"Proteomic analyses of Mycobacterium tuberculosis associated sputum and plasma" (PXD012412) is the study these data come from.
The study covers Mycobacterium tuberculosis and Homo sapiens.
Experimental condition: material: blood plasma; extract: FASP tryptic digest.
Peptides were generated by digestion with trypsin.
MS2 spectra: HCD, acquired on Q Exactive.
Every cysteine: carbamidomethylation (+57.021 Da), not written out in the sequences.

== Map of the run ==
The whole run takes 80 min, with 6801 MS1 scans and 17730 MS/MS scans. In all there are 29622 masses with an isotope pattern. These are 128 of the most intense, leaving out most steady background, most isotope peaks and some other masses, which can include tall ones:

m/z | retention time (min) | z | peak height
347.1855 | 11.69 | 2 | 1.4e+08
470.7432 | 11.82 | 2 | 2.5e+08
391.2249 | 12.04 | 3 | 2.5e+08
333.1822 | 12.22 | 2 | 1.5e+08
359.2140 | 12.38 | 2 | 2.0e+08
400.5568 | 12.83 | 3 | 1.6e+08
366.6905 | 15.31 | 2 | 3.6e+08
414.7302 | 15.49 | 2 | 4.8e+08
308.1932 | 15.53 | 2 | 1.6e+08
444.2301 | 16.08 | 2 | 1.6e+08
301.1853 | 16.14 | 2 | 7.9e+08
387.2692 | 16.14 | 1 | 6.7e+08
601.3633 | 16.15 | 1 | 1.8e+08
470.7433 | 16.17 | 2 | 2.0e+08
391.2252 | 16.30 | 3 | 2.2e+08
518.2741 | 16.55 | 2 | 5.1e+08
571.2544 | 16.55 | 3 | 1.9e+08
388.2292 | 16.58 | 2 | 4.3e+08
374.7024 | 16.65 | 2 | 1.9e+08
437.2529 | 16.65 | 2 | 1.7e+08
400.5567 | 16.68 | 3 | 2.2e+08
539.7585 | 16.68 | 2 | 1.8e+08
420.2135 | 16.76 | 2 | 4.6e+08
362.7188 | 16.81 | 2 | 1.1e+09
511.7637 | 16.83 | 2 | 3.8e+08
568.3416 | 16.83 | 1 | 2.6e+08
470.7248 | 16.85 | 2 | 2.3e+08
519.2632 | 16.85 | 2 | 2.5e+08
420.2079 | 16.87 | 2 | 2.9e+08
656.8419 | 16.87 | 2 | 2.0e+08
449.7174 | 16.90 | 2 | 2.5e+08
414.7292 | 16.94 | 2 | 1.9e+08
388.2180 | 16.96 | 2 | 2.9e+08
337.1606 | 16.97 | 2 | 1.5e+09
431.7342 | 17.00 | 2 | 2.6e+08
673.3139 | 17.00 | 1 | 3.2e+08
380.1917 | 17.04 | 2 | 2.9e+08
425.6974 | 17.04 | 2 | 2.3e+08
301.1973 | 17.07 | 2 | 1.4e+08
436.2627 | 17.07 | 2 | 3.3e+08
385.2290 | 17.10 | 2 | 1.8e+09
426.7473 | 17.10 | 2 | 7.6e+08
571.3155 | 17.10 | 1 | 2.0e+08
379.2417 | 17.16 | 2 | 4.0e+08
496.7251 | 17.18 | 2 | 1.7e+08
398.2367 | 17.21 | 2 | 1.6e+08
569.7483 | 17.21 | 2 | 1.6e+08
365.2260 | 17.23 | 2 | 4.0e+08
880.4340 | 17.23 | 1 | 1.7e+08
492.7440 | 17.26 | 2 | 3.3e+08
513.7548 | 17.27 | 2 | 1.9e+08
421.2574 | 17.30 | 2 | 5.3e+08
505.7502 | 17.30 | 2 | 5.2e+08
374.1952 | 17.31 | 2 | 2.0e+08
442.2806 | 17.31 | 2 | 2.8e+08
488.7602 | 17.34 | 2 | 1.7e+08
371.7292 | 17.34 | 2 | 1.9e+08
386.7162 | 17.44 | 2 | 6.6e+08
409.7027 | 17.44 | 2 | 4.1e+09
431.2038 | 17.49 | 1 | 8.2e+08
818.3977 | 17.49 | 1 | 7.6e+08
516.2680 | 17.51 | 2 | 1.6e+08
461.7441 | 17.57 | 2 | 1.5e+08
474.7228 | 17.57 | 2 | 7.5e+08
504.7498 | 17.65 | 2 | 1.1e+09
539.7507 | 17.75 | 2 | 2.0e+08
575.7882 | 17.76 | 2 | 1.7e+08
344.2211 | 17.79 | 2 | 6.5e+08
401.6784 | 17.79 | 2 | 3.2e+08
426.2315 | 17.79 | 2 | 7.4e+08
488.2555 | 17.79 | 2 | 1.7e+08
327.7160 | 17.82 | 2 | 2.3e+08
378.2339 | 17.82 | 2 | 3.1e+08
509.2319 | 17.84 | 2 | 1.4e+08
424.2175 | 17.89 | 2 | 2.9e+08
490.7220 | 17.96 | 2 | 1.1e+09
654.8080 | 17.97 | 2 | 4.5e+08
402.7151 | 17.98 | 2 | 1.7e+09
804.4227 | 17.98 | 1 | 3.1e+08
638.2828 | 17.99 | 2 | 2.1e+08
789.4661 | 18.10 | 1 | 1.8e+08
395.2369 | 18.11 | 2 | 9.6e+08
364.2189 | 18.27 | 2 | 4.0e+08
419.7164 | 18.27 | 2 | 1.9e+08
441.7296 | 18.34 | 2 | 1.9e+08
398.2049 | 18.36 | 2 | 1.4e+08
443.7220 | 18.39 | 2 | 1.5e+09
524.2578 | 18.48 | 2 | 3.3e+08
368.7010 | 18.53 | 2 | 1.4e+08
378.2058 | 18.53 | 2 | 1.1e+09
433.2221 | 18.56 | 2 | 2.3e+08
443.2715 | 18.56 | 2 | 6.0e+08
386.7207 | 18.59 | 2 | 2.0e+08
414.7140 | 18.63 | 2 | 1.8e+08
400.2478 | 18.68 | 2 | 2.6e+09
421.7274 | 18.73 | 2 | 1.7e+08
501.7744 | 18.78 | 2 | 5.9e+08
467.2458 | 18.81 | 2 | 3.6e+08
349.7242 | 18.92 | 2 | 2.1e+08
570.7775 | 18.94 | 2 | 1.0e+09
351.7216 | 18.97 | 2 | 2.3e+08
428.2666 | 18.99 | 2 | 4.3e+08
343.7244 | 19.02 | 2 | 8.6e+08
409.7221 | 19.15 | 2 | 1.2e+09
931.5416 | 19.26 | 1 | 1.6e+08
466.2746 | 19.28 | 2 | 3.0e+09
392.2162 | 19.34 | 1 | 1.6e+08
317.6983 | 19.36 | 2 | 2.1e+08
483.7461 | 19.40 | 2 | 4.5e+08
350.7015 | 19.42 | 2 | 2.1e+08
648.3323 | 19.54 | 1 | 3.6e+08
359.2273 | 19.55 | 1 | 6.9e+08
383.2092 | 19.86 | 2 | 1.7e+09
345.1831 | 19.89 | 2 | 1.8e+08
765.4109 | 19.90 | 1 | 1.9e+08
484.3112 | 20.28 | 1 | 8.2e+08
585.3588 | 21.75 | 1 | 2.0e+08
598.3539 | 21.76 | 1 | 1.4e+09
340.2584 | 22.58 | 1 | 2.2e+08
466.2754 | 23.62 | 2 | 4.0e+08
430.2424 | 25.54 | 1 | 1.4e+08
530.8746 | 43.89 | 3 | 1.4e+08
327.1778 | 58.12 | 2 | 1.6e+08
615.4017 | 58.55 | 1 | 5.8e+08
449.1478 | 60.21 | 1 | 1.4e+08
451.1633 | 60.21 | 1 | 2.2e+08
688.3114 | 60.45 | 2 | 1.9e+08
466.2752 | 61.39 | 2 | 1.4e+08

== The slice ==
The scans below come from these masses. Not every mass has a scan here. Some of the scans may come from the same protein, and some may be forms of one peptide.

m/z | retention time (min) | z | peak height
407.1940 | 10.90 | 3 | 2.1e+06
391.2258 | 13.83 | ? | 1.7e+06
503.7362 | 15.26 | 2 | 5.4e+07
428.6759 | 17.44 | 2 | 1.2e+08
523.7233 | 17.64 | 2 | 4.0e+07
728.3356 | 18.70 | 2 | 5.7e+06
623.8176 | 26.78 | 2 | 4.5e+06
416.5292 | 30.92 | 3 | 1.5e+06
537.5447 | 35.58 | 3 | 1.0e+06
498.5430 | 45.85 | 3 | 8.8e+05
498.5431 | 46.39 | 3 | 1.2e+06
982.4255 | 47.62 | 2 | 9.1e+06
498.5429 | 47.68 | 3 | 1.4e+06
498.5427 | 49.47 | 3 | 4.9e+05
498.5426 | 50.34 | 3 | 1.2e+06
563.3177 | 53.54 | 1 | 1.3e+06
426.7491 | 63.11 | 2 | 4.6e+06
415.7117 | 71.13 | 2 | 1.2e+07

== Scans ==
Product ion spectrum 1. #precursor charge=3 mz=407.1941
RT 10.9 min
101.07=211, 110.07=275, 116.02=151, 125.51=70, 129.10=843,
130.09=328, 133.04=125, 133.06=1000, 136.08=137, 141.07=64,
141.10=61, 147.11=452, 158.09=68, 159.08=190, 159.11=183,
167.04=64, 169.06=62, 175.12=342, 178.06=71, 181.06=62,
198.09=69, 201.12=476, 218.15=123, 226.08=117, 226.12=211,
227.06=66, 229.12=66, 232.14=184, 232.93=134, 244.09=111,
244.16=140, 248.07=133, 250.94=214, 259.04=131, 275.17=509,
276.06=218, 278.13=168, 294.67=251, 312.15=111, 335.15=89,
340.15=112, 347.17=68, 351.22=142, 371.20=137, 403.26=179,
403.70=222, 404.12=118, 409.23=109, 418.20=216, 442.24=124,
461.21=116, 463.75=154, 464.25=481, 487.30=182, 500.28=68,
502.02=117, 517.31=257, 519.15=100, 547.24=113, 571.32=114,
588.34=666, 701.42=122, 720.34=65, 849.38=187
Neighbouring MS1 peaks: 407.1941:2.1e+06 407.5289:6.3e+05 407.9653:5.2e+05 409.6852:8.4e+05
Matched peaks: 147.11 -> y1; 218.15 -> y2; 275.17 -> y3; 403.26 -> y4; 517.31 -> y5; 588.34 -> y6; 294.67 -> y6++; 701.42 -> y7; 351.22 -> y7++; 276.06 -> b2; 404.12 -> b3; 519.15 -> b4; 129.10 -> y1-H2O; 130.09 -> y1-NH3; 201.12 -> y2-NH3; 500.28 -> y5-NH3; 571.32 -> y6-NH3; 463.75 -> y9-H2O++; 464.25 -> y9-NH3++; 248.07 -> a2; 371.20 -> ANKG internal; 101.07 -> imm(Q); 133.04 -> imm(C(cam))
Candidate: DCQDIANKGAK, probability 99%

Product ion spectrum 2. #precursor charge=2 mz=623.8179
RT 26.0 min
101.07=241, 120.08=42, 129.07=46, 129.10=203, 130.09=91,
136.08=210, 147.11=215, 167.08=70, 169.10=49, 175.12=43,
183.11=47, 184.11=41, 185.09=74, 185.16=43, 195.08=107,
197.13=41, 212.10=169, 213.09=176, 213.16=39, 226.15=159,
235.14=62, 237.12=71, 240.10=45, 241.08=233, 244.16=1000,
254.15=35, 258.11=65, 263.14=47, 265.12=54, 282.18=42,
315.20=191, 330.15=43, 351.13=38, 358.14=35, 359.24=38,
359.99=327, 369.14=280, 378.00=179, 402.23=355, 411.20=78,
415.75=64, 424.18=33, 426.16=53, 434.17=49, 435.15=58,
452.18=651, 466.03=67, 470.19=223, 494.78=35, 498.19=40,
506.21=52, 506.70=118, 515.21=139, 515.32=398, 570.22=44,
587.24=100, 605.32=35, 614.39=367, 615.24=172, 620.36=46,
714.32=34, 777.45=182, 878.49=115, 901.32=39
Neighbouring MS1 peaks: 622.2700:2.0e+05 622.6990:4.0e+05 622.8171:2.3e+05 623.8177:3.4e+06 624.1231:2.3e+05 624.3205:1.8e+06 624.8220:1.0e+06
Matched peaks: none
Candidate: no confident match

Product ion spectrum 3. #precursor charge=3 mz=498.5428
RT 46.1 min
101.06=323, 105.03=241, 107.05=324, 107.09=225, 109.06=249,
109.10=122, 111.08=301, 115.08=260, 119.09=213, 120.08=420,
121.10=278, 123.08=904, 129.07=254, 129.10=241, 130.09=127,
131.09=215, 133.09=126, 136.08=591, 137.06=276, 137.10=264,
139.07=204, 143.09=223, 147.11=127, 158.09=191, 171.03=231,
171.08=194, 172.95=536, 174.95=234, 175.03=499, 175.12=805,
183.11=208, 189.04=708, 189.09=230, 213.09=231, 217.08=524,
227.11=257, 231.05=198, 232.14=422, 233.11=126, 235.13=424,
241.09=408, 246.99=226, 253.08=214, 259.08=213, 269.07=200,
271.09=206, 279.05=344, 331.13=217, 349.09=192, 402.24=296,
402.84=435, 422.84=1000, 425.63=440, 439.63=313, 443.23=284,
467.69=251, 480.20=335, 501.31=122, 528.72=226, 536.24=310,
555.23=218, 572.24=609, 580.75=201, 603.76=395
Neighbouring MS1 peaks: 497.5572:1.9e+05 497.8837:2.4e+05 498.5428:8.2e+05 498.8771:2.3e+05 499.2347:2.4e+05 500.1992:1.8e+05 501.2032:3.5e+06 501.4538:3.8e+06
Matched peaks: 175.12 -> y1; 555.23 -> y9++; 603.76 -> y10++; 402.84 -> y10+++; 217.08 -> b2; 158.09 -> y1-NH3; 189.09 -> a2
Candidate: TDAPDLPEENQAR + a calcium ion in place of two protons (+37.947 Da) (site open), probability 40%; or something else, probability 60%

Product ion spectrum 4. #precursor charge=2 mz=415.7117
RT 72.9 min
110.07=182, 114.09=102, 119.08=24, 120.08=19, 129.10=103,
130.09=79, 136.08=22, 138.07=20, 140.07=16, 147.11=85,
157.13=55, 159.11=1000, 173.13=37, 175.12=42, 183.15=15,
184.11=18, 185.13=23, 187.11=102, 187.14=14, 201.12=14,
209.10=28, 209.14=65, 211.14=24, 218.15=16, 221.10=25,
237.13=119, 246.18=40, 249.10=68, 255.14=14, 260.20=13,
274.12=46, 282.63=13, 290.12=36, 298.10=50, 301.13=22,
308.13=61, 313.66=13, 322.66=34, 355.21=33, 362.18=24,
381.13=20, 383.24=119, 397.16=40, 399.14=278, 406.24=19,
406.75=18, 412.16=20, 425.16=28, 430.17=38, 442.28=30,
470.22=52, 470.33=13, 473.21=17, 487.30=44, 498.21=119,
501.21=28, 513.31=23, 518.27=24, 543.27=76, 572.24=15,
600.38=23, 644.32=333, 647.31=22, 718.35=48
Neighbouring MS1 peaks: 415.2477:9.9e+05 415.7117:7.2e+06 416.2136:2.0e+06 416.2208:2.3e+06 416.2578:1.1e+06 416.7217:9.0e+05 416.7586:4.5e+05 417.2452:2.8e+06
Matched peaks: 147.11 -> y1; 246.18 -> y2; 383.24 -> y3; 543.27 -> y4; 644.32 -> y5; 322.66 -> y5++; 187.11 -> b2; 129.10 -> y1-H2O; 130.09 -> y1-NH3; 313.66 -> y5-H2O++; 430.17 -> b4-H2O; 159.11 -> a2; 173.13 -> VT-CO internal; 201.12 -> VT internal; 209.14 -> HV-CO internal; 237.13 -> HV internal; 298.10 -> CH internal; 381.13 -> TCH-H2O internal; 397.16 -> CHV internal; 399.14 -> TCH internal; 498.21 -> VTCH internal; 110.07 -> imm(H)
Candidate: SVTCHVK, probability 99%

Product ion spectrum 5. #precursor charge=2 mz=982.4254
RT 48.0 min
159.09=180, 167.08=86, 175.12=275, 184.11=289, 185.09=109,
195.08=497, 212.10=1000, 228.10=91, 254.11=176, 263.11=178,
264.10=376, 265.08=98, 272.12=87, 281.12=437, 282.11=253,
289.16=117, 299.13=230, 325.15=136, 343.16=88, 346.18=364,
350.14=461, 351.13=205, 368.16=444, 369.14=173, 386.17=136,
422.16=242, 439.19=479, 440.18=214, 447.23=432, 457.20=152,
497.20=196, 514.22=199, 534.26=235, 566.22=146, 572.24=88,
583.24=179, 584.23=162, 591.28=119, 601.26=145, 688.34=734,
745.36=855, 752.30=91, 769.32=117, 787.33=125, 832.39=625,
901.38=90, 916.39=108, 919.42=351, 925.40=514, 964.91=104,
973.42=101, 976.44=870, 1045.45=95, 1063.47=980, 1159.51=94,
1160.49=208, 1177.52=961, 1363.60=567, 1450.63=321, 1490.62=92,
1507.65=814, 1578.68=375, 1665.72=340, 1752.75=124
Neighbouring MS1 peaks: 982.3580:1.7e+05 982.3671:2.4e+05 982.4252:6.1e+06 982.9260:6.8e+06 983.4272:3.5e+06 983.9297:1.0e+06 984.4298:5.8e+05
Matched peaks: 175.12 -> y1; 289.16 -> y2; 346.18 -> y3; 447.23 -> y4; 534.26 -> y5; 591.28 -> y6; 688.34 -> y7; 745.36 -> y8; 832.39 -> y9; 919.42 -> y10; 976.44 -> y11; 1063.47 -> y12; 1177.52 -> y13; 1363.60 -> y14; 1450.63 -> y15; 1507.65 -> y16; 1578.68 -> y17; 1665.72 -> y18; 1752.75 -> y19; 925.40 -> y20++; 212.10 -> b2; 299.13 -> b3; 386.17 -> b4; 457.20 -> b5; 514.22 -> b6; 601.26 -> b7; 787.33 -> b8; 901.38 -> b9; 1159.51 -> y13-H2O; 1160.49 -> y13-NH3; 1490.62 -> y16-NH3; 916.39 -> y20-H2O++; 195.08 -> b2-NH3; 281.12 -> b3-H2O; 282.11 -> b3-NH3; 368.16 -> b4-H2O; 369.14 -> b4-NH3; 439.19 -> b5-H2O; 440.18 -> b5-NH3; 497.20 -> b6-NH3; 583.24 -> b7-H2O; 584.23 -> b7-NH3; 769.32 -> b8-H2O; 184.11 -> a2; 973.42 -> parent-H2O++; 167.08 -> PS-H2O internal; 185.09 -> PS internal; 254.11 -> PSS-H2O internal; 272.12 -> PSS internal; 159.09 -> imm(W)
Candidate: NPSSAGSWNSGSSGPGSTGNR, probability 99%

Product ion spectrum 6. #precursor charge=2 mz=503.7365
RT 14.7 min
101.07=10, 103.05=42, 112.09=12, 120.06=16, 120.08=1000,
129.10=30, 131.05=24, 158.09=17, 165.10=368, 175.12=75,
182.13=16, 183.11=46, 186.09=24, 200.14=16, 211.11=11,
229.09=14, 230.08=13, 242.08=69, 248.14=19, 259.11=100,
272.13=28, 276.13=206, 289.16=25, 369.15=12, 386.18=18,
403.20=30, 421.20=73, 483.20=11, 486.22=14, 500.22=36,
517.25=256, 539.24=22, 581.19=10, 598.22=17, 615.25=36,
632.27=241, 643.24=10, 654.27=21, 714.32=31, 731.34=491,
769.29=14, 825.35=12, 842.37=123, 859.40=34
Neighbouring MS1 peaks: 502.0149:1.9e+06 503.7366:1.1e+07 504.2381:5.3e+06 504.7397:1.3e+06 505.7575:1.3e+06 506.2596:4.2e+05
Matched peaks: 175.12 -> y1; 289.16 -> y2; 403.20 -> y3; 517.25 -> y4; 632.27 -> y5; 731.34 -> y6; 859.40 -> y7; 276.13 -> b2; 158.09 -> y1-NH3; 272.13 -> y2-NH3; 386.18 -> y3-NH3; 500.22 -> y4-NH3; 615.25 -> y5-NH3; 714.32 -> y6-NH3; 842.37 -> y7-NH3; 421.20 -> y7-H2O++; 259.11 -> b2-NH3; 248.14 -> a2; 229.09 -> NN internal; 230.08 -> DN internal; 101.07 -> imm(Q); 112.09 -> imm(R-NH3); 120.08 -> imm(F)
Candidate: FQVDNNNR, probability 99%

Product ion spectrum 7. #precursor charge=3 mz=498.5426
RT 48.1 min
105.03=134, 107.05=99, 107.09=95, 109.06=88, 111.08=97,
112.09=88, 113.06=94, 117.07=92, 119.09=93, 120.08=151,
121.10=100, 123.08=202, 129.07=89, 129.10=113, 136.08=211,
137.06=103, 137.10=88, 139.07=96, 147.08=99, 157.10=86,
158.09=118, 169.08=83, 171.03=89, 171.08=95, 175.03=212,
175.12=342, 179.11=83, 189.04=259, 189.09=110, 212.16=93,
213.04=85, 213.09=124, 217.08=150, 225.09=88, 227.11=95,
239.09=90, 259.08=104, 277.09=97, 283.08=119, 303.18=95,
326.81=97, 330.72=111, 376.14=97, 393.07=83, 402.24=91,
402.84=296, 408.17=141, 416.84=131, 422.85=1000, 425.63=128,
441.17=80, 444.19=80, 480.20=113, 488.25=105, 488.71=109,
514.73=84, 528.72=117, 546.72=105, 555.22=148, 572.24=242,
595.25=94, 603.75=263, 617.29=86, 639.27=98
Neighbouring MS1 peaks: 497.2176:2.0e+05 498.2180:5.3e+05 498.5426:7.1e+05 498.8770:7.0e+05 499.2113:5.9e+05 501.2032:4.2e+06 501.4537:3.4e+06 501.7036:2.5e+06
Matched peaks: 175.12 -> y1; 488.25 -> y4; 617.29 -> y5; 441.17 -> y7++; 603.75 -> y10++; 402.84 -> y10+++; 639.27 -> y11++; 217.08 -> b2; 158.09 -> y1-NH3; 488.71 -> y8-H2O++; 546.72 -> y9-NH3++; 189.09 -> a2; 112.09 -> imm(R-NH3)
Candidate: TDAPDLPEENQAR, carrying a calcium ion in place of two protons (+37.947 Da) at an undetermined site, probability 90%

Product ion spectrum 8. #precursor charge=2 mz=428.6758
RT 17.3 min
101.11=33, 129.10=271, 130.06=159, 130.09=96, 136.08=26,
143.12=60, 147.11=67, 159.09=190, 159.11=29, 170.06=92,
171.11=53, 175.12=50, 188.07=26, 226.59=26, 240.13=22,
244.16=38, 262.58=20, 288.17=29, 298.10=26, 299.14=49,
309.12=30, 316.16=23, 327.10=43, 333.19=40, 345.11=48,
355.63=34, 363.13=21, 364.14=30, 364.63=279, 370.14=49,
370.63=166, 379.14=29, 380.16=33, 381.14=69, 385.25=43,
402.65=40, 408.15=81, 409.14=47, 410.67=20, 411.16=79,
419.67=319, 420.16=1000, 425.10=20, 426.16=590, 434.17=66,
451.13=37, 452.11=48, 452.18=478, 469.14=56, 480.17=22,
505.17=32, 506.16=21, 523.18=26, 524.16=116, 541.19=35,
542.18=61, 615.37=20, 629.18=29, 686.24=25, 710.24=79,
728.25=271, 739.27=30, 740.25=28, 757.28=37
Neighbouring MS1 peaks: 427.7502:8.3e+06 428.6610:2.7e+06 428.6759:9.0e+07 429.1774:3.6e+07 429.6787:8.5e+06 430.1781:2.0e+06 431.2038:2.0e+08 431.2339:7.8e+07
Matched peaks: 147.11 -> y1; 333.19 -> y2; 686.24 -> y5; 757.28 -> y6; 379.14 -> y6++; 171.11 -> b2; 524.16 -> b5; 710.24 -> b6; 129.10 -> y1-H2O; 130.09 -> y1-NH3; 316.16 -> y2-NH3; 469.14 -> y3-NH3; 739.27 -> y6-H2O; 740.25 -> y6-NH3; 370.14 -> y6-H2O++; 370.63 -> y6-NH3++; 506.16 -> b5-H2O; 143.12 -> a2; 419.67 -> parent-H2O++; 420.16 -> parent-NH3++; 425.10 -> AAED[Cation:Ca] internal; 101.11 -> imm(K); 159.09 -> imm(W)
Candidate: VAAEDWK with a calcium ion in place of two protons (+37.947 Da); the site is not settled, probability 90%

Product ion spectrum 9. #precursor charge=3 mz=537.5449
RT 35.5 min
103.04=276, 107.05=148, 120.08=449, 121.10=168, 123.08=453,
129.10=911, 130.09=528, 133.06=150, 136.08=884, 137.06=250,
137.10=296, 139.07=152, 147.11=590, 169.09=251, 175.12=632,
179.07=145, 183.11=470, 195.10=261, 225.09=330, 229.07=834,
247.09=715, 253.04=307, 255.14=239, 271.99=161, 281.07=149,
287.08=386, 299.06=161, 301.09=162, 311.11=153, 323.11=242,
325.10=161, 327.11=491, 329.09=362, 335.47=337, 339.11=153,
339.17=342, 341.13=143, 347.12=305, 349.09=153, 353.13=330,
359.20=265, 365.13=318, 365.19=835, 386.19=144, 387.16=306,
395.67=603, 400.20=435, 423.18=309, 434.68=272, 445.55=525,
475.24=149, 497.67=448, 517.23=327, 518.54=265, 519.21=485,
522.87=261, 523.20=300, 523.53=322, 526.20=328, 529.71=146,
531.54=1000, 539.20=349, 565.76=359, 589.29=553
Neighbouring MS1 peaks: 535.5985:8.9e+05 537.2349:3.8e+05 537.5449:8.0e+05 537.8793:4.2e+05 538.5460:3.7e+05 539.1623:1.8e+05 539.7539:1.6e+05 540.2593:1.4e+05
Matched peaks: 175.12 -> y1; 359.20 -> y3; 526.20 -> y4; 529.71 -> y10++; 255.14 -> y2-NH3; 531.54 -> parent-H2O+++; 136.08 -> imm(Y)
Candidate: GGSTSYGTGSETESPR with a potassium ion in place of a proton (+37.956 Da) (unlocalised), probability 35%; or something else, probability 65%

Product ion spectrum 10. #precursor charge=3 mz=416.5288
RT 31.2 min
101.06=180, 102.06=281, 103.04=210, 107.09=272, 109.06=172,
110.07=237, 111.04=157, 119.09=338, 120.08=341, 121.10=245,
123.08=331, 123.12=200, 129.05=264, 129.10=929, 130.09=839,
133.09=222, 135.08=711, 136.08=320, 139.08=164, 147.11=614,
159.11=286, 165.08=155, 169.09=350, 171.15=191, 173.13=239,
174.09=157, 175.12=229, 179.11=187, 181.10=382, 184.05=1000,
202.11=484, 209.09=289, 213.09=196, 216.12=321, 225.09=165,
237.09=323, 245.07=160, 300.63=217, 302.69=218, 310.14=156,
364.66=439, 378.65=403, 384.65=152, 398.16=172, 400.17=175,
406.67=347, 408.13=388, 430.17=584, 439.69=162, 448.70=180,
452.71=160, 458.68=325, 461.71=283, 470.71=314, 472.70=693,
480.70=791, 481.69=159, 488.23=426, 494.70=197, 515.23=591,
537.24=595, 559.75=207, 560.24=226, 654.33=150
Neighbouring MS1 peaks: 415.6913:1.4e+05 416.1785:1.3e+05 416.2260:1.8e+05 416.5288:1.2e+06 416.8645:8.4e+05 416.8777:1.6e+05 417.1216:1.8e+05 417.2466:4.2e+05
Matched peaks: 147.11 -> y1; 159.11 -> y3++; 488.23 -> b4; 384.65 -> b6++; 494.70 -> b8++; 129.10 -> y1-H2O; 130.09 -> y1-NH3; 102.06 -> imm(E); 136.08 -> imm(Y)
Candidate: MRAELEYGLK, carrying a calcium ion in place of two protons (+37.947 Da) at an undetermined site, probability 40%; or something else, probability 60%

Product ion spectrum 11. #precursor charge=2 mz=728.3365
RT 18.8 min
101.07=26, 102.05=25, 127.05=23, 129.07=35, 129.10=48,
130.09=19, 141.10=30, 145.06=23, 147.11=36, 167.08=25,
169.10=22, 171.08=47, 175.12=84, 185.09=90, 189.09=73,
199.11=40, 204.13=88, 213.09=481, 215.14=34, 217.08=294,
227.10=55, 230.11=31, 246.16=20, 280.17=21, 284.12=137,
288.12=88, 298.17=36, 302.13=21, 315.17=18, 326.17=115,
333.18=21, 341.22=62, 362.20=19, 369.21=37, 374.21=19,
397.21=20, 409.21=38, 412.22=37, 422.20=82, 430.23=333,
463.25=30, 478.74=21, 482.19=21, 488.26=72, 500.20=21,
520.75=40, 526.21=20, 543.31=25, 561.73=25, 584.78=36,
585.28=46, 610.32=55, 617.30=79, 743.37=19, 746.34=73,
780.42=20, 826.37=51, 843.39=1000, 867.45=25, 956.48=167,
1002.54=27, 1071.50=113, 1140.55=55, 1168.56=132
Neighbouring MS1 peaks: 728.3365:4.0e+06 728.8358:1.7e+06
Relative to scan 7, the neutral mass is about 37.95 Da lighter. Recurring here: that scan's b2, y1, y4 and y5. Shifted by that mass, divided by the ion's charge: scan 7's y7++ to 422.20, y10++ to 584.78.
Matched peaks: 175.12 -> y1; 246.16 -> y2; 374.21 -> y3; 488.26 -> y4; 617.30 -> y5; 746.34 -> y6; 843.39 -> y7; 422.20 -> y7++; 956.48 -> y8; 478.74 -> y8++; 1071.50 -> y9; 1168.56 -> y10; 584.78 -> y10++; 217.08 -> b2; 288.12 -> b3; 500.20 -> b5; 826.37 -> y7-NH3; 482.19 -> b5-H2O; 189.09 -> a2; 141.10 -> AP-CO internal; 169.10 -> AP internal; 185.09 -> PD-CO internal; 199.11 -> PE-CO internal; 213.09 -> PD internal; 227.10 -> PE internal; 284.12 -> DAP internal; 326.17 -> PDL internal; 397.21 -> APDL internal; 101.07 -> imm(Q); 102.05 -> imm(E); 585.28 -> y10++ isotope
Candidate: TDAPDLPEENQAR, probability 99%

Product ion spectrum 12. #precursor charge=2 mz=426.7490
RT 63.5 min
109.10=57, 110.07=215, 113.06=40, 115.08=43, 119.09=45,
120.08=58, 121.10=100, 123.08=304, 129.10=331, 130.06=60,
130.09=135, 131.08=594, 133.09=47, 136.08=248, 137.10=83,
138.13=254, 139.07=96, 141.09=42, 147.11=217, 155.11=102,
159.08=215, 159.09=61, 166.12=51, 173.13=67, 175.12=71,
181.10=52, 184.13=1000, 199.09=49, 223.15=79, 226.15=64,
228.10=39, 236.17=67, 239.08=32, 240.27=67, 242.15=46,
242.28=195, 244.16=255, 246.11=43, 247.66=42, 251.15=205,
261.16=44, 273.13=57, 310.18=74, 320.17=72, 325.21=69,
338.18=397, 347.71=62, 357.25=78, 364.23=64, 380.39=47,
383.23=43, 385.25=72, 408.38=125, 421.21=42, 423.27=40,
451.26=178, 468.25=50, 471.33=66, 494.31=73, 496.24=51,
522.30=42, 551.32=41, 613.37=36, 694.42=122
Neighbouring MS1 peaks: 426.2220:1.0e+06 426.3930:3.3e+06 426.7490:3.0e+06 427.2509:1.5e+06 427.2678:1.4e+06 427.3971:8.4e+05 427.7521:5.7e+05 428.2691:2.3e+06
Matched peaks: 147.11 -> y1; 244.16 -> y2; 357.25 -> y3; 494.31 -> y4; 247.66 -> y4++; 694.42 -> y6; 347.71 -> y6++; 383.23 -> y7++; 159.08 -> b2; 246.11 -> b3; 129.10 -> y1-H2O; 130.09 -> y1-NH3; 226.15 -> y2-H2O; 228.10 -> b3-H2O; 131.08 -> a2; 320.17 -> SLH-H2O internal; 338.18 -> SLH internal; 364.23 -> LHL internal; 451.26 -> SLHL internal; 110.07 -> imm(H)
Candidate: SASLHLPK, probability 99%

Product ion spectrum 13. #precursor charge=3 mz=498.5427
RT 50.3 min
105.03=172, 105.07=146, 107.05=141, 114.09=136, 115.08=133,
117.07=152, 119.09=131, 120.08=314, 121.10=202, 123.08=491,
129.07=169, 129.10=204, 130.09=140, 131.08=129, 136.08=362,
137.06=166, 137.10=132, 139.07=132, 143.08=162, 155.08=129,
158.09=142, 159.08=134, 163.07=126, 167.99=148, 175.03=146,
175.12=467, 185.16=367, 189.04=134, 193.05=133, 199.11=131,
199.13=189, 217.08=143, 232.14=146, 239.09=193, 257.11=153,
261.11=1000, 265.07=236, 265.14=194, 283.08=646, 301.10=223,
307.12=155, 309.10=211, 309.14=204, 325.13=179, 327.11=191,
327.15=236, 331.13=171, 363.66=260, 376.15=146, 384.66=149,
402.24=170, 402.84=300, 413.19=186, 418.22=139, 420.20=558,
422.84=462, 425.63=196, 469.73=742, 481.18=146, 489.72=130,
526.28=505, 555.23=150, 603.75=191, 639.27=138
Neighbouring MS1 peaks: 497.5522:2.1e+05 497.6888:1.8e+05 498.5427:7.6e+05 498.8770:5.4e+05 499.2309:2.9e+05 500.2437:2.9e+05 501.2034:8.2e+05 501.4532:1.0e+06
Matched peaks: none
Candidate: no peptide assigned

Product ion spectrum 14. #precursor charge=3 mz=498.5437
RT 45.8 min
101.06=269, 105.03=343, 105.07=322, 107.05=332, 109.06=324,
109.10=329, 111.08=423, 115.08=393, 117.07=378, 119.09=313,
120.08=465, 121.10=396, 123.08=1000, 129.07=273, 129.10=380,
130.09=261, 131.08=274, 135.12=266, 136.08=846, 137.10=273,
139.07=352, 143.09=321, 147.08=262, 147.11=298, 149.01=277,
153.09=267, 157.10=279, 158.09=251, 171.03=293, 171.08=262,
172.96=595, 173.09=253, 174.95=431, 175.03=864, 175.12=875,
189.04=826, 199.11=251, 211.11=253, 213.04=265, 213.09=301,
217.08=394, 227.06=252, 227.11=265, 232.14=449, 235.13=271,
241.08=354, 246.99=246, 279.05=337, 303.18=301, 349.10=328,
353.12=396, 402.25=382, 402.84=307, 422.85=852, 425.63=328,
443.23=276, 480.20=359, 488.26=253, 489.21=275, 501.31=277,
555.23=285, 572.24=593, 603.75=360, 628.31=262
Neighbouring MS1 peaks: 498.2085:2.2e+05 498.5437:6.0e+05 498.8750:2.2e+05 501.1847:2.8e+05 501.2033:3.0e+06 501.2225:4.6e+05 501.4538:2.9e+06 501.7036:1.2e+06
Matched peaks: 175.12 -> y1; 488.26 -> y4; 555.23 -> y9++; 603.75 -> y10++; 402.84 -> y10+++; 217.08 -> b2; 158.09 -> y1-NH3; 489.21 -> y8-NH3++
Candidate: TDAPDLPEENQAR plus a potassium ion in place of a proton (+37.956 Da), site not determined, probability 40%; or something else, probability 60%

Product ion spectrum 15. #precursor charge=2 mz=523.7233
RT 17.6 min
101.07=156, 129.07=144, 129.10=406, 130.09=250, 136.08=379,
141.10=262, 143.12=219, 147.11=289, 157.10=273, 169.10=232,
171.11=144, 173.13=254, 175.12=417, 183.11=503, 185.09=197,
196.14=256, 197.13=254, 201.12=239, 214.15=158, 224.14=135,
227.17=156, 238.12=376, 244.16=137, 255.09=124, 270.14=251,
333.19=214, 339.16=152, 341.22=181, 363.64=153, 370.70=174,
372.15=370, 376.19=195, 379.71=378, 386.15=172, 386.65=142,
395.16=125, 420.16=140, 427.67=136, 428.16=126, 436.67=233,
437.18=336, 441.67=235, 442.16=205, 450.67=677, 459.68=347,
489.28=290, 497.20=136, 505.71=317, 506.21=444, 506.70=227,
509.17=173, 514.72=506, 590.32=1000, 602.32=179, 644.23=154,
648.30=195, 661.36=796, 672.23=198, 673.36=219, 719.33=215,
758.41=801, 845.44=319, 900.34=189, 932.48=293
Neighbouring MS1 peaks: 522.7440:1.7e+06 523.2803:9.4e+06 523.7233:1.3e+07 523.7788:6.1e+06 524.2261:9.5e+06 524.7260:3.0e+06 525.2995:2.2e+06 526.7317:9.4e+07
Matched peaks: none
Candidate: no reliable match

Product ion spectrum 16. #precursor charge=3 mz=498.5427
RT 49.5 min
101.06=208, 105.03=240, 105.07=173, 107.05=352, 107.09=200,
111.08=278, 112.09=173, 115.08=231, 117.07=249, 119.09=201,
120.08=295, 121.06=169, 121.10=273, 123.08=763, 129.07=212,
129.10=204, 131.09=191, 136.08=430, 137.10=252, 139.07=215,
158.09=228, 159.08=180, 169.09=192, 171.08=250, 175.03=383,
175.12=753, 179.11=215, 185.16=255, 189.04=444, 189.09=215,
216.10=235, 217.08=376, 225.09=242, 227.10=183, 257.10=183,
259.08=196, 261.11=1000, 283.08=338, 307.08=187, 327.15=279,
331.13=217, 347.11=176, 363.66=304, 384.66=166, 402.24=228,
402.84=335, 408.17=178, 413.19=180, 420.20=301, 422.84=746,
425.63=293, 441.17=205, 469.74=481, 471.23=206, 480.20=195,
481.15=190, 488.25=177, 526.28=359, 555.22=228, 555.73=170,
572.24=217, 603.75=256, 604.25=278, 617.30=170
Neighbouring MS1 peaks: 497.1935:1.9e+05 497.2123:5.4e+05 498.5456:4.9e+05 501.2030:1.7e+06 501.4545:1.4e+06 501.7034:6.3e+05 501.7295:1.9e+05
The same precursor as scan 7. The peaks in common include that scan's b2, y1, y4, y5, y7++, y10++ and y10+++.
Matched peaks: 175.12 -> y1; 488.25 -> y4; 617.30 -> y5; 441.17 -> y7++; 555.22 -> y9++; 603.75 -> y10++; 402.84 -> y10+++; 217.08 -> b2; 158.09 -> y1-NH3; 471.23 -> y4-NH3; 189.09 -> a2; 112.09 -> imm(R-NH3); 604.25 -> y10++ isotope
Candidate: TDAPDLPEENQAR with a calcium ion in place of two protons (+37.947 Da) (unlocalised), probability 90%

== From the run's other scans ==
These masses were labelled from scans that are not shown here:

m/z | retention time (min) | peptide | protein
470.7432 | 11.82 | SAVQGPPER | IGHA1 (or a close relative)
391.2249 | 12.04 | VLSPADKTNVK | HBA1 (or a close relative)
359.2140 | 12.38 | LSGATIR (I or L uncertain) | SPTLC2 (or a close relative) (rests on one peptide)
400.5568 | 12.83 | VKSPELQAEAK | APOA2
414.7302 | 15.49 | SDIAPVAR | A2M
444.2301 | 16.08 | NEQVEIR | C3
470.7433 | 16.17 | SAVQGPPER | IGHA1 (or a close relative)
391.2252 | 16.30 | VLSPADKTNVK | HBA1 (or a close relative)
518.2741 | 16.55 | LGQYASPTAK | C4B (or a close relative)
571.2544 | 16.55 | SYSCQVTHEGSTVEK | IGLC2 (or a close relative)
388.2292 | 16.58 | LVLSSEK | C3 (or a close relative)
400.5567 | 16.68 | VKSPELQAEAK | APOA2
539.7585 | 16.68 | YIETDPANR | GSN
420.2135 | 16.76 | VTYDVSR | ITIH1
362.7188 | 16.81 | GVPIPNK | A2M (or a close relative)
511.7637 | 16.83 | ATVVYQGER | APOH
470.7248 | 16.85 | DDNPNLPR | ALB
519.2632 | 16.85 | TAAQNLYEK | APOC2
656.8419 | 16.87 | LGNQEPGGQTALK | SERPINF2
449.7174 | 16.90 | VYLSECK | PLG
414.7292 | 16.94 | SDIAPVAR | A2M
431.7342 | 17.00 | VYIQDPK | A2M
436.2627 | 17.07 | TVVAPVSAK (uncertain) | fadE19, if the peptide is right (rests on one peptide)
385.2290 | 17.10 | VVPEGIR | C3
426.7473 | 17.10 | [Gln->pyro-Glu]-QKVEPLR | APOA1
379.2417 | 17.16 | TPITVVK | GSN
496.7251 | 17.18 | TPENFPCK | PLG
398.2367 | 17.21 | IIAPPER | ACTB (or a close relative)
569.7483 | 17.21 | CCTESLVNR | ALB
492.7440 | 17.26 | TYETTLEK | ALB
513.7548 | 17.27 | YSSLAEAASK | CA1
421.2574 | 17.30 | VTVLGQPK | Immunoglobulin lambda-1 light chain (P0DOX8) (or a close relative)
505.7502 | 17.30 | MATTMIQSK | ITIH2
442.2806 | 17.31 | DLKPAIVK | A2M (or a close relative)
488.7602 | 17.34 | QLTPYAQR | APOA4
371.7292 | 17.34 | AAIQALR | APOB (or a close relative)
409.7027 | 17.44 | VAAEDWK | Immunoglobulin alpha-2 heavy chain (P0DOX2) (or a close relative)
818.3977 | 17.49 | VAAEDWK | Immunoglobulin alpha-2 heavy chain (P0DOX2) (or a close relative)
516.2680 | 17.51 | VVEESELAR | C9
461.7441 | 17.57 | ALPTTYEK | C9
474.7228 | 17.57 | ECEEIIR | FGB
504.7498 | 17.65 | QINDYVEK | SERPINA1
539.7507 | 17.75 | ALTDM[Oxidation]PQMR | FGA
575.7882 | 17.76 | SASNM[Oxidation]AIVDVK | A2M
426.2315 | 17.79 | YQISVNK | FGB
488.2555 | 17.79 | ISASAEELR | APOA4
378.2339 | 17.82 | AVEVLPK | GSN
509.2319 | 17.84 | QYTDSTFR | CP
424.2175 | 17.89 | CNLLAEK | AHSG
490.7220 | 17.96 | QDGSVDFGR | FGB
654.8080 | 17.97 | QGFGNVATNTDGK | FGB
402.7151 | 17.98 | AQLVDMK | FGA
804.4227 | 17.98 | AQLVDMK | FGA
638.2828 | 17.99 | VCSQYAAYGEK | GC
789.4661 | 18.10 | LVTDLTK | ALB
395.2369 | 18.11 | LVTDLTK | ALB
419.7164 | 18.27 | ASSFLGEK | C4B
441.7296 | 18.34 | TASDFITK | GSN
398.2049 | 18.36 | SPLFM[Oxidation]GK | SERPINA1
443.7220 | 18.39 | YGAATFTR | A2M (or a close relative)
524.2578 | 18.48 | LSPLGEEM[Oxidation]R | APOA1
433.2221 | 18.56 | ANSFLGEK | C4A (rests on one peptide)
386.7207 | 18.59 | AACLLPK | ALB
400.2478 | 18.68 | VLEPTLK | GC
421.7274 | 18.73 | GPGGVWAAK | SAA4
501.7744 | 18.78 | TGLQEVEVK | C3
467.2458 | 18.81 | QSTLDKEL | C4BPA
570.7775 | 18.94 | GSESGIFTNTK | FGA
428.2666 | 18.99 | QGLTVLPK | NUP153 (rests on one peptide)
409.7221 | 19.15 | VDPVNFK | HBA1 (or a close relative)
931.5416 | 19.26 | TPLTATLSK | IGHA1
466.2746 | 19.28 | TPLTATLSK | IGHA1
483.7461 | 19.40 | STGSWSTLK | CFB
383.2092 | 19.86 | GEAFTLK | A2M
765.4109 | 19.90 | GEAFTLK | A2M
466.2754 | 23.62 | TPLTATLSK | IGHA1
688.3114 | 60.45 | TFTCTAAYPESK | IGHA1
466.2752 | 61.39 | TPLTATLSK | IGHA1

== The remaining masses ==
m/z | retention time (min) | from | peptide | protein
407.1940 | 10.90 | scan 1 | DCQDIANKGAK | FGG
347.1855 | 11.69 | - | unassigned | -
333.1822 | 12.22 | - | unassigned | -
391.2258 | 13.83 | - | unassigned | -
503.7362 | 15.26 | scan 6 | FQVDNNNR | A2M
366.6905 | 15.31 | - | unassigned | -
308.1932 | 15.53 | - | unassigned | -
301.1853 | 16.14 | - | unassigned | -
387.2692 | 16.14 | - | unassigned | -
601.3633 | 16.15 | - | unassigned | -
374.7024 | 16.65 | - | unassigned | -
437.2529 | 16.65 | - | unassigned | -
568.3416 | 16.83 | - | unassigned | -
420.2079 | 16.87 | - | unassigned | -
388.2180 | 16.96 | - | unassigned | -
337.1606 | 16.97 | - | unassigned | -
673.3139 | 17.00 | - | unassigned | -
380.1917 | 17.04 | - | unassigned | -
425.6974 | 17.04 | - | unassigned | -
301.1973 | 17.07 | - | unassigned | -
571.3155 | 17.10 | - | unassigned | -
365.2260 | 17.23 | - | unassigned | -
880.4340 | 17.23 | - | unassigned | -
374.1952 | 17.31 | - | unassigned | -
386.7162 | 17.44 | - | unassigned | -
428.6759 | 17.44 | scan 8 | VAAEDWK with a calcium ion in place of two protons (+37.947 Da) (unlocalised) | Immunoglobulin alpha-2 heavy chain (P0DOX2) (or a close relative)
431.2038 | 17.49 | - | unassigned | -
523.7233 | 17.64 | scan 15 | unassigned | -
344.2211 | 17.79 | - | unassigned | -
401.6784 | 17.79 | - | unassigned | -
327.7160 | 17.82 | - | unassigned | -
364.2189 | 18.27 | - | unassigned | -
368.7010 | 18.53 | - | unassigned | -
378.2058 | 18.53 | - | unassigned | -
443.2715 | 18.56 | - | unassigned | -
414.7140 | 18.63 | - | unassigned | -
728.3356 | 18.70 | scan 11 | TDAPDLPEENQAR | C5
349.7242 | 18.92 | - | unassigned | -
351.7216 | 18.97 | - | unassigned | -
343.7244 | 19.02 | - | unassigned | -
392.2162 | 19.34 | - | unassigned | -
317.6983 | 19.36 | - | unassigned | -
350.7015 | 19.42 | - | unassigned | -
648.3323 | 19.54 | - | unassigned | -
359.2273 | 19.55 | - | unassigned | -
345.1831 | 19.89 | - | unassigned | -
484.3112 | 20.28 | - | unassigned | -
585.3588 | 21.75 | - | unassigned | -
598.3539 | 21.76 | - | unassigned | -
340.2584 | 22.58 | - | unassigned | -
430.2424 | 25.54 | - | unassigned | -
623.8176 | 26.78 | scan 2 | unassigned | -
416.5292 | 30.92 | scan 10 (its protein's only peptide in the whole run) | MRAELEYGLK, carrying a calcium ion in place of two protons (+37.947 Da) at an undetermined site (only a guess) | HKDC1, if the peptide is right (rests on one peptide)
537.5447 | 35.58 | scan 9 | GGSTSYGTGSETESPR and a potassium ion in place of a proton (+37.956 Da), position not fixed by the fragments (only a guess) | FGA, if the peptide is right
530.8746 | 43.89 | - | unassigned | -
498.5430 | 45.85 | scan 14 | TDAPDLPEENQAR + a potassium ion in place of a proton (+37.956 Da) (site open) (only a guess) | C5, if the peptide is right
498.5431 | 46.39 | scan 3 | TDAPDLPEENQAR + a calcium ion in place of two protons (+37.947 Da) (site open) (only a guess) | C5, if the peptide is right
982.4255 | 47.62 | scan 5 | NPSSAGSWNSGSSGPGSTGNR | FGA
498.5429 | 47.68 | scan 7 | TDAPDLPEENQAR with a calcium ion in place of two protons (+37.947 Da) (unlocalised) | C5
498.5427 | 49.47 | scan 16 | TDAPDLPEENQAR with a calcium ion in place of two protons (+37.947 Da); the site is not settled | C5
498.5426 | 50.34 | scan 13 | unassigned | -
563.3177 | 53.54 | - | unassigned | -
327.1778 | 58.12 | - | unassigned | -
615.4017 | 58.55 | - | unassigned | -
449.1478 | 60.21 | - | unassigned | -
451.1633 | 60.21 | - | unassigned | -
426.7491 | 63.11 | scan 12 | SASLHLPK | SERPINA1
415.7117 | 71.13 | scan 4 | SVTCHVK | Immunoglobulin alpha-2 heavy chain (P0DOX2) (or a close relative)

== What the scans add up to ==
- Scans 4 and 8: 2 peptides of Immunoglobulin alpha-2 heavy chain (P0DOX2). These scans cover residues 197-203 and 402-408 of its 455 residues. Each could also come from a close relative.